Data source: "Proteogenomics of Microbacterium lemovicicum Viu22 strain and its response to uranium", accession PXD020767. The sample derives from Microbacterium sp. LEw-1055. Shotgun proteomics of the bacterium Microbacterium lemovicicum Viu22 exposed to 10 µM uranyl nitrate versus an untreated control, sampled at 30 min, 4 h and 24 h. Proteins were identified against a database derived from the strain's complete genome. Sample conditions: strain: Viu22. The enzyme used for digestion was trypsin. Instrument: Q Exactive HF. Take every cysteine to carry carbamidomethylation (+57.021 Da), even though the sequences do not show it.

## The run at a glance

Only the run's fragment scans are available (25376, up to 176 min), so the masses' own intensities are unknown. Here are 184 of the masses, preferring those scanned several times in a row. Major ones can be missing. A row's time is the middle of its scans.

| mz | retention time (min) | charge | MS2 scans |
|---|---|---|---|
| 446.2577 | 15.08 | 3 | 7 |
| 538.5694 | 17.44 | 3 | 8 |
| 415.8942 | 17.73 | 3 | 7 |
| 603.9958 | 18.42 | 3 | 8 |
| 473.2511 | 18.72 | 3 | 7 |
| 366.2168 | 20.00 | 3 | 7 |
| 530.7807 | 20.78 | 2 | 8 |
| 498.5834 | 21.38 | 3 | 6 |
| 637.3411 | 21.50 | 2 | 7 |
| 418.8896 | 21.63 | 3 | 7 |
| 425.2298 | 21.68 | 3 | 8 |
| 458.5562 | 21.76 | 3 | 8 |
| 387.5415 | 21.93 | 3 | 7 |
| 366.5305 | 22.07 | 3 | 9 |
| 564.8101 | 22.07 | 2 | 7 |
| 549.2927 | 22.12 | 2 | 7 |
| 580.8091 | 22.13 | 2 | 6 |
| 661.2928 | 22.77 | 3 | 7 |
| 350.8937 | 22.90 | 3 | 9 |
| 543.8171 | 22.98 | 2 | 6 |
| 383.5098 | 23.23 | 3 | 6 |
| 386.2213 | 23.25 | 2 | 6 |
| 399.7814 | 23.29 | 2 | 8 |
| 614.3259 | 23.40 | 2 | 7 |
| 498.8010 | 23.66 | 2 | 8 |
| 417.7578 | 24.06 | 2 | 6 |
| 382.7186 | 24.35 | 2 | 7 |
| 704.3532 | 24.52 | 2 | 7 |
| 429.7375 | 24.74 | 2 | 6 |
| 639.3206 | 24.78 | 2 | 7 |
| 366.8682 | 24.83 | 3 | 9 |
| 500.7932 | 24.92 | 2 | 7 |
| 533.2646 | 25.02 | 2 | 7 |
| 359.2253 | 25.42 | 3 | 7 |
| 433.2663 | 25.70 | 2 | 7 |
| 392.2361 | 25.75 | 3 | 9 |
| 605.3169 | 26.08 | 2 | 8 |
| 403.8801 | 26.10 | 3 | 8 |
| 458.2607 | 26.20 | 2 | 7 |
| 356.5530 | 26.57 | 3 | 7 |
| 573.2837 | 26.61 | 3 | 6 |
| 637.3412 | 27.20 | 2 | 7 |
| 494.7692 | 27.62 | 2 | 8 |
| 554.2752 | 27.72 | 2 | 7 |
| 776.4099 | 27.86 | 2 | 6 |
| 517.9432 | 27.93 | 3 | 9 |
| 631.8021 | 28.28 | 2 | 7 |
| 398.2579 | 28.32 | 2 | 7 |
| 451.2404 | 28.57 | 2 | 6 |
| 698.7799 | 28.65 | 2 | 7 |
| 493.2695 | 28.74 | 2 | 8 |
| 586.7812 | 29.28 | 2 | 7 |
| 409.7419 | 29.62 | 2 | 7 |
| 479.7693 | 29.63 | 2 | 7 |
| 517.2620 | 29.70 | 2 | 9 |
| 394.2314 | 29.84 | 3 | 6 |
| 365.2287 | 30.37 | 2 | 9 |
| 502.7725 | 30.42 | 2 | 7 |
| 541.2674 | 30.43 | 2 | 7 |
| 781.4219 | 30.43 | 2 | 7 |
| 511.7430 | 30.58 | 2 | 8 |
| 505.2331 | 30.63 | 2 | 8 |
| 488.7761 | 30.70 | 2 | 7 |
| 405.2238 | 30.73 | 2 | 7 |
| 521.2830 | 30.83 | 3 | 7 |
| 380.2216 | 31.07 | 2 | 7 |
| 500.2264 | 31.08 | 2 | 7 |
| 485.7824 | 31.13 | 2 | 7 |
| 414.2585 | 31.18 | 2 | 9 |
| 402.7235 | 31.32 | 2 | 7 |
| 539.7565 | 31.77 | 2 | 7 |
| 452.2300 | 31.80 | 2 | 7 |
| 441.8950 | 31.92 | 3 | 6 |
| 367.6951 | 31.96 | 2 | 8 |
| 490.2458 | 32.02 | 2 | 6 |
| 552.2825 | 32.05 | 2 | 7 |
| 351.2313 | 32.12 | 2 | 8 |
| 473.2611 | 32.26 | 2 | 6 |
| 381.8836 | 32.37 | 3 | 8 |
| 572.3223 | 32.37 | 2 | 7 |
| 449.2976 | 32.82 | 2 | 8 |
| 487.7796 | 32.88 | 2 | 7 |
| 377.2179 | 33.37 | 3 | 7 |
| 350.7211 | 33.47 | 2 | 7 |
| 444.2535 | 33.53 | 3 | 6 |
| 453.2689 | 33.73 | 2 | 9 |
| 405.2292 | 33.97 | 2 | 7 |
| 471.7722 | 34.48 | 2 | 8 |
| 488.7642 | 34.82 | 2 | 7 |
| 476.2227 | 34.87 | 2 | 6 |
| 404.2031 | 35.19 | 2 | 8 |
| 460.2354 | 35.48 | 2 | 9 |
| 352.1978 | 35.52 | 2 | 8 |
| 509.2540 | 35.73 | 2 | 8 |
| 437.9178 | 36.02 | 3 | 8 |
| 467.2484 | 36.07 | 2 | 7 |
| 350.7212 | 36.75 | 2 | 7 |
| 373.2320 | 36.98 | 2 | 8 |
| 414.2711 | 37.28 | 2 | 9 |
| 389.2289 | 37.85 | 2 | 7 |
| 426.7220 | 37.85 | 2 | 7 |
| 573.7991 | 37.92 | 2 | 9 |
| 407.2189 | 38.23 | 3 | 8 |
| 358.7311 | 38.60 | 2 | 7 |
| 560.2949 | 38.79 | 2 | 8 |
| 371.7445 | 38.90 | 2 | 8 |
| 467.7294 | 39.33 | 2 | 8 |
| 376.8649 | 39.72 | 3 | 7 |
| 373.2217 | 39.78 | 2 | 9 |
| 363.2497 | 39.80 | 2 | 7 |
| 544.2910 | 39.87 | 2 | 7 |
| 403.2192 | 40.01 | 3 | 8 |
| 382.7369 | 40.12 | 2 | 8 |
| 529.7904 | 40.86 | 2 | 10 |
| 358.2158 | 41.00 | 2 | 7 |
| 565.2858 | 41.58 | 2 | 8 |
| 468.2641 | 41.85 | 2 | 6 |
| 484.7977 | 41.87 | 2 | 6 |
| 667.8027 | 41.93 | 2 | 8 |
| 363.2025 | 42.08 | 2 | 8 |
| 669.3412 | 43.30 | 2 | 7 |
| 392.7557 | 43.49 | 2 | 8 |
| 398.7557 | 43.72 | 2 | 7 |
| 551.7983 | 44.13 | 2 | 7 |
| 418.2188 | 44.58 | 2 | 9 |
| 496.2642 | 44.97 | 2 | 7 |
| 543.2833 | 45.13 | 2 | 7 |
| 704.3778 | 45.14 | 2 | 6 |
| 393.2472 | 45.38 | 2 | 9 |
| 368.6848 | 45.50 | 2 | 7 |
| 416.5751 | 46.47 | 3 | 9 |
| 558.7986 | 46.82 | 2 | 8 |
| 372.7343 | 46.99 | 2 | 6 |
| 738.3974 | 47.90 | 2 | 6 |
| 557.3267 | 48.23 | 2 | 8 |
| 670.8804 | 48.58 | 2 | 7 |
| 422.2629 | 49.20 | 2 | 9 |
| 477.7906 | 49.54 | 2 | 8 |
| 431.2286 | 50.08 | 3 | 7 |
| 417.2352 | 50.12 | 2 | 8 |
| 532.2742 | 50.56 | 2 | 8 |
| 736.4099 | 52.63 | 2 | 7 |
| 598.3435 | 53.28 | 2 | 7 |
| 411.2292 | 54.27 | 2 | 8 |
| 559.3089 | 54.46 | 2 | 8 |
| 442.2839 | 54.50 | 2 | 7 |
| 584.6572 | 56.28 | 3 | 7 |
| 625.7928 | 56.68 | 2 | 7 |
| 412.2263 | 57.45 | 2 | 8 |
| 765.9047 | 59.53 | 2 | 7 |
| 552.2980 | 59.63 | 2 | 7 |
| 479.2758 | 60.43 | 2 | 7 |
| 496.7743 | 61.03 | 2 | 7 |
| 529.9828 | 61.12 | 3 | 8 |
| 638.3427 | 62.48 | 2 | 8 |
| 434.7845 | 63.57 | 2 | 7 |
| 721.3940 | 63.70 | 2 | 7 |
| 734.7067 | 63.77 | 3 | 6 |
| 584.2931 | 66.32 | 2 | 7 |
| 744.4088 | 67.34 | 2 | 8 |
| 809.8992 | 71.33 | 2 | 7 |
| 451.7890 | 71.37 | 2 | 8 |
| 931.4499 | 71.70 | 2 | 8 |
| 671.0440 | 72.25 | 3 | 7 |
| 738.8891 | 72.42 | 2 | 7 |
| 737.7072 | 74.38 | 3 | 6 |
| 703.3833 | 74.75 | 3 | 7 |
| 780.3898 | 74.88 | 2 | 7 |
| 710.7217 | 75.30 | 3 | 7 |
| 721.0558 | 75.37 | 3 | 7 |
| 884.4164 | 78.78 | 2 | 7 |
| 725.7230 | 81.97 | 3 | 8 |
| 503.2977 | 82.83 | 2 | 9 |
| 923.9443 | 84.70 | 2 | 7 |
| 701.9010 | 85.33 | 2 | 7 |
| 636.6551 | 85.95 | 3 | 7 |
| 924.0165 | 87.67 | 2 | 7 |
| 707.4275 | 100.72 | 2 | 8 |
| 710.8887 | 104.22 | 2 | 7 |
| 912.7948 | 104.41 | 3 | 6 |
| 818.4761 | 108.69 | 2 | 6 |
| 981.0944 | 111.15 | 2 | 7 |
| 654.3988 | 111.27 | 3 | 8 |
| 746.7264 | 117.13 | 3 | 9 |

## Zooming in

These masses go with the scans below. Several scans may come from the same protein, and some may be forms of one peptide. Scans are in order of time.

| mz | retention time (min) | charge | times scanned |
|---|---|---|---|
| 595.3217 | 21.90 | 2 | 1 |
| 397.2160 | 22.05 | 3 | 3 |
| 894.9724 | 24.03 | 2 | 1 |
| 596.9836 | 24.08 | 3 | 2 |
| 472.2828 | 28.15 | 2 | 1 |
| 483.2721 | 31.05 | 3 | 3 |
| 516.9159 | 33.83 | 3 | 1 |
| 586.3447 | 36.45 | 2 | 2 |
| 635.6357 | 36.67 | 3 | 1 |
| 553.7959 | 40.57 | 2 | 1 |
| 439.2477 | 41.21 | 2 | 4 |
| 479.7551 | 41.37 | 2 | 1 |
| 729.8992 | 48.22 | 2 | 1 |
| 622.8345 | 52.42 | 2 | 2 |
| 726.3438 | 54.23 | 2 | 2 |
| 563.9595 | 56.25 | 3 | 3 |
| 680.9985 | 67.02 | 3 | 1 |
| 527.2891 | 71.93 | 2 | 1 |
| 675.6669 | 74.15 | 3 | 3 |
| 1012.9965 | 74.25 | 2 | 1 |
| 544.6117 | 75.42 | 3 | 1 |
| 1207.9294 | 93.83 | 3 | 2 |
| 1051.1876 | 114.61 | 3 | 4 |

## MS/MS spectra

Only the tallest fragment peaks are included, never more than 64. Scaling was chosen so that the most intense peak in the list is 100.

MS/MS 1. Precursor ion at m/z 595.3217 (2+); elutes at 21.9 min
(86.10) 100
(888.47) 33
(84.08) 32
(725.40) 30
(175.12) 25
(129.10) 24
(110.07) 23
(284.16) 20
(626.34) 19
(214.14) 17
Top candidate: STLYVQSHVR
Estimated confidence: highly likely, 90%
Assigned peaks:
immonium L/I 86.10
immonium H 110.07
y1 175.12
b3-H2O 284.16
y5 626.34
y6 725.40
y7 888.47

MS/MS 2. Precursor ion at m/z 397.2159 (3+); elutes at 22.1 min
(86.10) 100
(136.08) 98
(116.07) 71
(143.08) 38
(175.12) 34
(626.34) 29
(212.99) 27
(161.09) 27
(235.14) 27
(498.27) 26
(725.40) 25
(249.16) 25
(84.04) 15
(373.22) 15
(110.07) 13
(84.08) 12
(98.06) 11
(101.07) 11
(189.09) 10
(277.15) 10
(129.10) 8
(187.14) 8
Same neutral mass as scan 1, at another charge and at about the same time. The peaks in common include that scan's y1, y5 and y6.
Top candidate: STLYVQSHVR
Estimated confidence: almost certain, 99%
Assigned peaks:
immonium Q-NH3 84.04
immonium L/I 86.10
immonium Q 101.07
immonium H 110.07
immonium Y 136.08
a2 161.09
y1 175.12
b2 189.09
internal-LY-CO 249.16
internal-LY 277.15
y4 498.27
y5 626.34
y6 725.40

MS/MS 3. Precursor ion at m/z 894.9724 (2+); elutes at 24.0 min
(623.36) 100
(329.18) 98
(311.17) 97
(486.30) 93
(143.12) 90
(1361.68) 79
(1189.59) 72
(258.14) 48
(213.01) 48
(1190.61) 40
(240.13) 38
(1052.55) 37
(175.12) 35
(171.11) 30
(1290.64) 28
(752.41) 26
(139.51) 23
Top candidate: AVSAVATHSNVEHPLTR
Estimated confidence: almost certain, 99%
Assigned peaks:
a2 143.12
b2 171.11
y1 175.12
b3-H2O 240.13
b3 258.14
b4-H2O 311.17
b4 329.18
y4 486.30
y5 623.36
y6 752.41
y9 1052.55
y10 1189.59
y11 1290.64
y12 1361.68

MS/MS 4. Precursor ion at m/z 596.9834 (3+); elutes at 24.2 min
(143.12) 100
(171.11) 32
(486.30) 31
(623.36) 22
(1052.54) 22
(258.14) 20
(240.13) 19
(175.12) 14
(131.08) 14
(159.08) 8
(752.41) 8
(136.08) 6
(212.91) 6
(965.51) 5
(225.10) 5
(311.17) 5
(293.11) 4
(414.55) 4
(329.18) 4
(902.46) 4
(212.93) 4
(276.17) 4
Same neutral mass as scan 3, at another charge and at about the same time. Shared peaks include scan 3's b2, b3, b4, y1, y4, y5, y6 and y9.
Top candidate: AVSAVATHSNVEHPLTR
Estimated confidence: almost certain, 99%
Assigned peaks:
internal-SA-CO 131.08
a2 143.12
internal-SA 159.08
b2 171.11
y1 175.12
internal-HS 225.10
b3-H2O 240.13
b3 258.14
y2 276.17
b4-H2O 311.17
b4 329.18
y4 486.30
y5 623.36
y6 752.41
y8 965.51
y9 1052.54

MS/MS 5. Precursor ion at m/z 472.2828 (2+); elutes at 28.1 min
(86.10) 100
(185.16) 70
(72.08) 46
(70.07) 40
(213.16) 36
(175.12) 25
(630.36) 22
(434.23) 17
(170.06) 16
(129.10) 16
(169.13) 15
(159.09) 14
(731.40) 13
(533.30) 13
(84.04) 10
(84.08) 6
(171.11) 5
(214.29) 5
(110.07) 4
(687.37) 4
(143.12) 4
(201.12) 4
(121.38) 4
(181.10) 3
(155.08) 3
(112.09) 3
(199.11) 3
Top candidate: IVTPVSTAR
Estimated confidence: almost certain, 99%
Assigned peaks:
immonium P 70.07
immonium V 72.08
immonium L/I 86.10
immonium R-NH3 112.09
internal-TP-CO 171.11
y1 175.12
internal-TP-H2O 181.10
a2 185.16
internal-TP 199.11
internal-VT 201.12
b2 213.16
y4 434.23
y5 533.30
y6 630.36
y7 731.40

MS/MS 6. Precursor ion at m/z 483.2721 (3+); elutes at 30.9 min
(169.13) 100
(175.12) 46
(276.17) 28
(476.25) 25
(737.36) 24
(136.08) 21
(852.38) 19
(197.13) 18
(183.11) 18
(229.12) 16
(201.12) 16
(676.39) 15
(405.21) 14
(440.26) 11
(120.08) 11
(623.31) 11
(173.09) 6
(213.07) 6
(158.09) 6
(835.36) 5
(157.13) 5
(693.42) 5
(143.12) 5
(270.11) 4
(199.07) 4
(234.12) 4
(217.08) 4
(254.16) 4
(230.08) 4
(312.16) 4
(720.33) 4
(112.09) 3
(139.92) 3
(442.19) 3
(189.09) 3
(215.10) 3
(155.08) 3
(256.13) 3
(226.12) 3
Top candidate: PVDTATAVPRPPAR
Estimated confidence: highly likely, 90%
Assigned peaks:
immonium R-NH3 112.09
internal-TA-H2O 155.08
y1-NH3 158.09
a2 169.13
internal-TA 173.09
y1 175.12
internal-DT-CO 189.09
b2 197.13
internal-DT-H2O 199.07
internal-VD 215.10
internal-DT 217.08
internal-PR 254.16
b3 312.16
y4 440.26
y6-NH3 676.39
y6 693.42

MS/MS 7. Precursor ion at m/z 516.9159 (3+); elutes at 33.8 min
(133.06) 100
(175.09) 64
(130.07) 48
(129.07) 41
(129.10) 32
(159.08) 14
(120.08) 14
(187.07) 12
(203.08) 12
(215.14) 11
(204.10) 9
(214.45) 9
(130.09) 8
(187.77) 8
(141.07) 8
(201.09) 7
Top candidate: MADSIRDKDAELAGG
Estimated confidence: about even, 60%
Alternatives: something else, about even, 40%
Assigned peaks:
internal-AG 129.07
y2 133.06
internal-AD-CO 159.08
a2 175.09
internal-AD 187.07
internal-AE 201.09
b2 203.08
y3 204.10

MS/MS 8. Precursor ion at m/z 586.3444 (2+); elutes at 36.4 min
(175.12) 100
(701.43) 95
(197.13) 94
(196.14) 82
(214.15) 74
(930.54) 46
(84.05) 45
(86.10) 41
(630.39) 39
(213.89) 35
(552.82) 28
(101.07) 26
Top candidate: QLTQAGVVVTR
Estimated confidence: highly likely, 90%
Assigned peaks:
immonium Q-NH3 84.05
immonium L/I 86.10
a1 101.07
y1 175.12
a2 214.15
y6 630.39
y7 701.43
y9 930.54

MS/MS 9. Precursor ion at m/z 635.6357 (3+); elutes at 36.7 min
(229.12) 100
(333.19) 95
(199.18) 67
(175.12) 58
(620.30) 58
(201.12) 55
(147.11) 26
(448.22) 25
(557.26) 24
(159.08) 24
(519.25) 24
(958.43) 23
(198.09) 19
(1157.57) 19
Top candidate: GASADVRADDVEVTADGTR
Estimated confidence: highly likely, 90%
Assigned peaks:
internal-AS 159.08
y1 175.12
b3-H2O 198.09
internal-VT 201.12
internal-VE 229.12
y3 333.19
y4 448.22
y5 519.25
y6 620.30
b10 958.43

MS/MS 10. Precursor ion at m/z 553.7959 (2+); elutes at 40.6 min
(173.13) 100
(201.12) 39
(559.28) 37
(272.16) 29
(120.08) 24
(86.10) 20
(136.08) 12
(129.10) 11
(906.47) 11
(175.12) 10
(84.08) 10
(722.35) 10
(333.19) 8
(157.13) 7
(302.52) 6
Top candidate: TVALYPEGTR
Estimated confidence: almost certain, 99%
Assigned peaks:
immonium L/I 86.10
immonium Y 136.08
a2 173.13
y1 175.12
b2 201.12
b3 272.16
y3 333.19
y5 559.28
y6 722.35
y8 906.47

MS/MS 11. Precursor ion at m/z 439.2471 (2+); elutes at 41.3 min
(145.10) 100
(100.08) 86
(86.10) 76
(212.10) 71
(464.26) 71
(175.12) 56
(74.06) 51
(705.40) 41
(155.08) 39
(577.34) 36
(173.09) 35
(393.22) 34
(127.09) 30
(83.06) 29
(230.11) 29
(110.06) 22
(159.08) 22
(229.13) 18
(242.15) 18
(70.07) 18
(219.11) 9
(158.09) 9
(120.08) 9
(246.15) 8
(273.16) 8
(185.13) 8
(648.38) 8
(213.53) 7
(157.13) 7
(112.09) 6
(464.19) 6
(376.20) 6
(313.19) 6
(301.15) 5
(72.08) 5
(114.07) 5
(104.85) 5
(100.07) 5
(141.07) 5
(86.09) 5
Top candidate: ATGALAFAR
Estimated confidence: almost certain, 99%
Assigned peaks:
immonium T 74.06
immonium L/I 86.10
immonium R-NH3 112.09
immonium F 120.08
internal-TG-H2O 141.07
a2 145.10
b2-H2O 155.08
internal-AL-CO 157.13
y1-NH3 158.09
internal-TG 159.08
b2 173.09
y1 175.12
internal-AL 185.13
b3-H2O 212.10
internal-AF 219.11
y2-NH3 229.13
b3 230.11
internal-GAL 242.15
y2 246.15
a4 273.16
b4 301.15
internal-GALA 313.19
y3-NH3 376.20
y3 393.22
y4 464.26
y5 577.34
y6 648.38
y7 705.40

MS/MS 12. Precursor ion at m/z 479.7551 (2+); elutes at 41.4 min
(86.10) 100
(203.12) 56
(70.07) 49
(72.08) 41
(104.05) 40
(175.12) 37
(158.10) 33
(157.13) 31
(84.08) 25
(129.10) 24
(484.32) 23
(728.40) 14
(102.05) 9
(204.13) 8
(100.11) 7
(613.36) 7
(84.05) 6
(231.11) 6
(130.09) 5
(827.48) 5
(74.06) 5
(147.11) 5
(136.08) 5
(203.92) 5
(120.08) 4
Top candidate: MVDEPVLR
Estimated confidence: almost certain, 99%
Assigned peaks:
immonium P 70.07
immonium V 72.08
immonium E-H2O 84.05
immonium L/I 86.10
immonium E 102.05
immonium M 104.05
y1 175.12
a2 203.12
b2 231.11
y4 484.32
y5 613.36
y6 728.40
y7 827.48

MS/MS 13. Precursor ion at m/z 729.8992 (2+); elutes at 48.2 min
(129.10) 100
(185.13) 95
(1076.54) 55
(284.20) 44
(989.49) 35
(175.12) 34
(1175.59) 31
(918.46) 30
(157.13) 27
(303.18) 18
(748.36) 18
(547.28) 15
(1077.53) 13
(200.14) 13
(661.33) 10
Top candidate: IAVVSAGLSNPSSTR
Estimated confidence: almost certain, 99%
Assigned peaks:
a2 157.13
y1 175.12
b2 185.13
b3 284.20
y5 547.28
y6 661.33
y7 748.36
y9 918.46
y10 989.49
y11 1076.54
y12 1175.59

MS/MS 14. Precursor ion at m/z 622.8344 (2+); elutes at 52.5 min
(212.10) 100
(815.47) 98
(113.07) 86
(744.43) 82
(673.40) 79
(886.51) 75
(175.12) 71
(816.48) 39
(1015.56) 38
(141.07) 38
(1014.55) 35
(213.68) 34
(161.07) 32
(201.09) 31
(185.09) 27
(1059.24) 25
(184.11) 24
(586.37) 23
Top candidate: GTAEAAASALGAVR
Estimated confidence: almost certain, 99%
Assigned peaks:
b2-H2O 141.07
y1 175.12
internal-AE 201.09
b3-H2O 212.10
y6 586.37
y7 673.40
y8 744.43
y9 815.47
y10 886.51
y11 1015.56

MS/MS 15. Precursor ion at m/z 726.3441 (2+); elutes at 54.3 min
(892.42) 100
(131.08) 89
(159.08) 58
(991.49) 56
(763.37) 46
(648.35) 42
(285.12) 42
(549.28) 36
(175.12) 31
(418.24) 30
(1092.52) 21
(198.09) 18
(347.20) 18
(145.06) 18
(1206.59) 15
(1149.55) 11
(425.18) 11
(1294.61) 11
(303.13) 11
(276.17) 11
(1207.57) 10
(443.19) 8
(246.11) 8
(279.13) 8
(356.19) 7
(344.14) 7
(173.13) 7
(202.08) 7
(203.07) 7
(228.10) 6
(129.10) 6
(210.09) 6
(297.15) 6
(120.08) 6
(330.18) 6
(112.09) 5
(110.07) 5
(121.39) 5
Top candidate: SASGGTVEDVMAATR
Estimated confidence: almost certain, 99%
Assigned peaks:
immonium R-NH3 112.09
a2 131.08
internal-SG 145.06
b2 159.08
y1 175.12
internal-SGG 202.08
b3-H2O 228.10
b3 246.11
y2 276.17
b4-H2O 285.12
b4 303.13
y3-NH3 330.18
internal-VED 344.14
y3 347.20
y4 418.24
b6-H2O 443.19
y5 549.28
y6 648.35
y7 763.37
y8 892.42
y9 991.49
y10 1092.52
y11 1149.55
y12 1206.59

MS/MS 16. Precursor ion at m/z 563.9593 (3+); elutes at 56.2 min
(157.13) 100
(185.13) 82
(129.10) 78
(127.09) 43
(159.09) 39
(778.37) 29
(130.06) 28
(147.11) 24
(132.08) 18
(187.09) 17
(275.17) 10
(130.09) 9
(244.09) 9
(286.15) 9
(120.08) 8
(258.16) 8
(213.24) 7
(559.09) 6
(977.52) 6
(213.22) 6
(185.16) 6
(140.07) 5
Top candidate: ALVWAGDAKGDVTMGAK
Estimated confidence: highly likely, 90%
Assigned peaks:
y1-H2O 129.10
y1-NH3 130.09
y1 147.11
a2 157.13
immonium W 159.09
b2 185.13
internal-AGD 244.09
internal-VW-CO 258.16
y3 275.17
internal-VW 286.15
y8 778.37

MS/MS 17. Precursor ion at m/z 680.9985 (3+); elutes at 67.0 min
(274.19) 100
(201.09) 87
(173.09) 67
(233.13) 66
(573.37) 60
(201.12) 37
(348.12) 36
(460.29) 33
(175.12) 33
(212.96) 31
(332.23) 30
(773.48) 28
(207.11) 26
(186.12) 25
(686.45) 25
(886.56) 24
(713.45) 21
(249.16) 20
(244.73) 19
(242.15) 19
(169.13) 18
Top candidate: AEM[Oxidation]LYDDDADLSIIQGKK
Estimated confidence: highly likely, 90%
Assigned peaks:
a2 173.09
internal-GK 186.12
b2 201.09
internal-LS 201.12
internal-IQ 242.15
y3 332.23
b3 348.12
y4 460.29
y5 573.37
y6 686.45
y7 773.48
y8 886.56

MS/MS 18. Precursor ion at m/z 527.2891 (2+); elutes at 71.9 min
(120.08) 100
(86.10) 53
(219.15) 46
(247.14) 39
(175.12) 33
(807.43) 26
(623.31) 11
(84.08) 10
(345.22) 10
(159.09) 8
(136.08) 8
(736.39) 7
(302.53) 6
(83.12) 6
Top candidate: VFALYDAVR
Estimated confidence: almost certain, 99%
Assigned peaks:
immonium L/I 86.10
immonium F 120.08
immonium Y 136.08
y1 175.12
a2 219.15
b2 247.14
y3 345.22
y5 623.31
y6 736.39
y7 807.43

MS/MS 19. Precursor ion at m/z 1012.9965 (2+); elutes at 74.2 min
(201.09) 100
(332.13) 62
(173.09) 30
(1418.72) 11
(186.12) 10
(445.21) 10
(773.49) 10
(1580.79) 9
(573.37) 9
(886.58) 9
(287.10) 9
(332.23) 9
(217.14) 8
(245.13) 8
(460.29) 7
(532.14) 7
Relative to scan 17, the neutral mass is about 16.00 Da lighter. Shared peaks include that scan's b2, y3, y4, y5 and y7. Moved by the same mass: that scan's b3 to 332.13.
Top candidate: AEMLYDDDADLSIIQGKK
Estimated confidence: highly likely, 90%
Assigned peaks:
a2 173.09
internal-GK 186.12
b2 201.09
internal-ML-CO 217.14
internal-ML 245.13
b3 332.13
y3 332.23
b4 445.21
y4 460.29
y5 573.37
y7 773.49
y8 886.58
y14 1580.79

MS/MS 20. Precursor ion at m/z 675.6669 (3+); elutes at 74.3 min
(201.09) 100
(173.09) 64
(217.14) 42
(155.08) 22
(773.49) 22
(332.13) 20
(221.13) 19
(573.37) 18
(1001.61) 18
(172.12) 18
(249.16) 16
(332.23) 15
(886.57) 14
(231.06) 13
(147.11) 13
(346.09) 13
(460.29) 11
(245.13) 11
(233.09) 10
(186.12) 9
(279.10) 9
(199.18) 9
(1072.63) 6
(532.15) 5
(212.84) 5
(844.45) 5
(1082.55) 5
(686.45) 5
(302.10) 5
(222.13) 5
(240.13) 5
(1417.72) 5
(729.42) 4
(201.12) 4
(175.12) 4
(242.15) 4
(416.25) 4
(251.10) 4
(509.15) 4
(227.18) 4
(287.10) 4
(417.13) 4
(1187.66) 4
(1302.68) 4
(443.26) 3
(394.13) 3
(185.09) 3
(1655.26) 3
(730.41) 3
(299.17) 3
Same neutral mass as scan 19, at another charge and at about the same time. Recurring here: that scan's b2, b3, y3, y4, y5, y7 and y8.
Top candidate: AEMLYDDDADLSIIQGKK
Estimated confidence: almost certain, 99%
Assigned peaks:
y1 147.11
a2 173.09
internal-GK 186.12
internal-II-CO 199.18
b2 201.09
internal-LS 201.12
internal-ML-CO 217.14
internal-II 227.18
internal-DD 231.06
internal-IQ 242.15
internal-ML 245.13
internal-YD-CO 251.10
internal-YD 279.10
internal-IQG 299.17
internal-DDA 302.10
b3 332.13
y3 332.23
internal-DDD 346.09
internal-YDD 394.13
internal-DDDA 417.13
y4-NH3 443.26
y4 460.29
internal-YDDD 509.15
y5 573.37
y6 686.45
y7 773.49
y8 886.57
y9 1001.61
y10 1072.63
y11 1187.66
y12 1302.68
y13 1417.72

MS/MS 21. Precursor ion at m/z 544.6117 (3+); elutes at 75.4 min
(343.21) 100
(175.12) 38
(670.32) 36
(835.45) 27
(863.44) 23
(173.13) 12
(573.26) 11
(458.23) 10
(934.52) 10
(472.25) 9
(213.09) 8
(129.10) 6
Top candidate: SLDRFPFVPDDPAR
Estimated confidence: almost certain, 99%
Assigned peaks:
a2 173.13
y1 175.12
internal-PD 213.09
y3 343.21
y4 458.23
b4 472.25
y5 573.26
y6 670.32
a7 835.45
b7 863.44

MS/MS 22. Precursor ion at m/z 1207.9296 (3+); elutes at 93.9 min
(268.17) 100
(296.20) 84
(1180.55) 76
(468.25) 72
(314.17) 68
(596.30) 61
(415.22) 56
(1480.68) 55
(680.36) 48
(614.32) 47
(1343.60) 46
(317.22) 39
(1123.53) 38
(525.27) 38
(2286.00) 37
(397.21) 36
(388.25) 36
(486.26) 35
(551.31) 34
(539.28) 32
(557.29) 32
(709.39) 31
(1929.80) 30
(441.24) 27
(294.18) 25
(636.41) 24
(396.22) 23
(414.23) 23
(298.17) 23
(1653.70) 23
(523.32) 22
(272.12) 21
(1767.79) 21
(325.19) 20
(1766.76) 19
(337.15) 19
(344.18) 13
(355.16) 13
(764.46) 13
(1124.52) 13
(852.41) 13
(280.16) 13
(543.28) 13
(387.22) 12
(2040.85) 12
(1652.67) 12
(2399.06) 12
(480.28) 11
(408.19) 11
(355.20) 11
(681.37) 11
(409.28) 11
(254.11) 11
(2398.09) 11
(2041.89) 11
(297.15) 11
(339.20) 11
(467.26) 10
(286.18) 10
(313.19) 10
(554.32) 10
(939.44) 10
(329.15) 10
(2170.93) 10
Top candidate: ATLEAAGITTPVVLNLQYNGDHYGPSSGDEYAAVK
Estimated confidence: almost certain, 99%
Assigned peaks:
internal-EAA-H2O 254.11
b3-H2O 268.17
internal-EAA 272.12
internal-TPV-H2O 280.16
b3 286.18
internal-PVV 296.20
internal-TPV 298.17
internal-AAGI 313.19
internal-LEA 314.17
y3 317.22
internal-EAAG 329.15
internal-TLE 344.18
a4 387.22
y4 388.25
b4-H2O 397.21
internal-PVVL 409.28
b4 415.22
b5-H2O 468.25
b5 486.26
internal-PVVLN 523.32
b6-H2O 539.28
y5 551.31
b6 557.29
b7-H2O 596.30
b7 614.32
internal-PVVLNL 636.41
y6 680.36
b8-H2O 709.39
y8 852.41
y9 939.44
y11 1123.53
y12 1180.55
y13 1343.60
y14 1480.68
y17 1766.76
y18 1929.80
y19-NH3 2040.85
y22 2398.09

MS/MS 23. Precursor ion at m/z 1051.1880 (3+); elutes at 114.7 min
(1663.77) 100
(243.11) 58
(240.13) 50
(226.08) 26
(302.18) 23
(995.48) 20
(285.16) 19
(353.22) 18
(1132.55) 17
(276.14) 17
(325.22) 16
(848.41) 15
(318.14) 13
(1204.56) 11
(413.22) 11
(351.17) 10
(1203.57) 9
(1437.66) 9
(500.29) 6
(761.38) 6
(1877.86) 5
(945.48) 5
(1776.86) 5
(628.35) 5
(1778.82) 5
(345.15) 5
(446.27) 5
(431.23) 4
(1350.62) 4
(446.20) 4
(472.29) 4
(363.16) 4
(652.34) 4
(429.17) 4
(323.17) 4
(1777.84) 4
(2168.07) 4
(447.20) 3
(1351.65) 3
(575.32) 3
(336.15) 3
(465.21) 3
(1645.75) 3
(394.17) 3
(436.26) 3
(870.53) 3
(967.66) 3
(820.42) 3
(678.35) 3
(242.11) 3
Top candidate: AVNQPAAIFQSFTIPESFAHFSGEEGTLR
Estimated confidence: almost certain, 99%
Assigned peaks:
internal-PAA 240.13
internal-NQ 243.11
internal-FQ 276.14
b3 285.16
internal-PAAI 353.22
b4 413.22
y4 446.27
internal-PAAIF 500.29
y5 575.32
internal-PAAIFQ 628.35
b7 652.34
y7 761.38
y8 848.41
y9 995.48
y10 1132.55
y11 1203.57
y12 1350.62
y13 1437.66
y15-H2O 1645.75
y15 1663.77
y16 1776.86

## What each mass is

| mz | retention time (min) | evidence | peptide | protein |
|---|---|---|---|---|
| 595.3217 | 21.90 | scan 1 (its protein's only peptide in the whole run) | STLYVQSHVR | trpS (rests on one peptide) |
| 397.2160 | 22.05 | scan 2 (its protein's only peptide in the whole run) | STLYVQSHVR | trpS (rests on one peptide) |
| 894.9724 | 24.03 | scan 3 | AVSAVATHSNVEHPLTR | - |
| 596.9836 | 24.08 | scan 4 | AVSAVATHSNVEHPLTR | - |
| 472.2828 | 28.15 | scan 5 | IVTPVSTAR | - |
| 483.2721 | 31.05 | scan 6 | PVDTATAVPRPPAR | - |
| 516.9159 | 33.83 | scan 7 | MADSIRDKDAELAGG (uncertain) | - |
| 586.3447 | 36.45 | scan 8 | QLTQAGVVVTR | - |
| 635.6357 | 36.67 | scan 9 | GASADVRADDVEVTADGTR | - |
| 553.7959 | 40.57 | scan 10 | TVALYPEGTR | - |
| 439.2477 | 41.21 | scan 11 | ATGALAFAR | - |
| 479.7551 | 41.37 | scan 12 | MVDEPVLR | - |
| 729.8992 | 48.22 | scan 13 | IAVVSAGLSNPSSTR | - |
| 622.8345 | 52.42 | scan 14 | GTAEAAASALGAVR | - |
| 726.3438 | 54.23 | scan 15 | SASGGTVEDVMAATR | - |
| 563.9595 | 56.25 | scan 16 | ALVWAGDAKGDVTMGAK | - |
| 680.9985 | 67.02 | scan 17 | AEM[Oxidation]LYDDDADLSIIQGKK | - |
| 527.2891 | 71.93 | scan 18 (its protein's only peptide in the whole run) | VFALYDAVR | DUF1684 domain-containing protein (A0A4Y3QGC5) (rests on one peptide) |
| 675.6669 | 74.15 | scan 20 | AEMLYDDDADLSIIQGKK | - |
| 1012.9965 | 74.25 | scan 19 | AEMLYDDDADLSIIQGKK | - |
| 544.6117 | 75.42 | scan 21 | SLDRFPFVPDDPAR | - |
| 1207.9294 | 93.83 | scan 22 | ATLEAAGITTPVVLNLQYNGDHYGPSSGDEYAAVK | - |
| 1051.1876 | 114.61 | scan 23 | AVNQPAAIFQSFTIPESFAHFSGEEGTLR | - |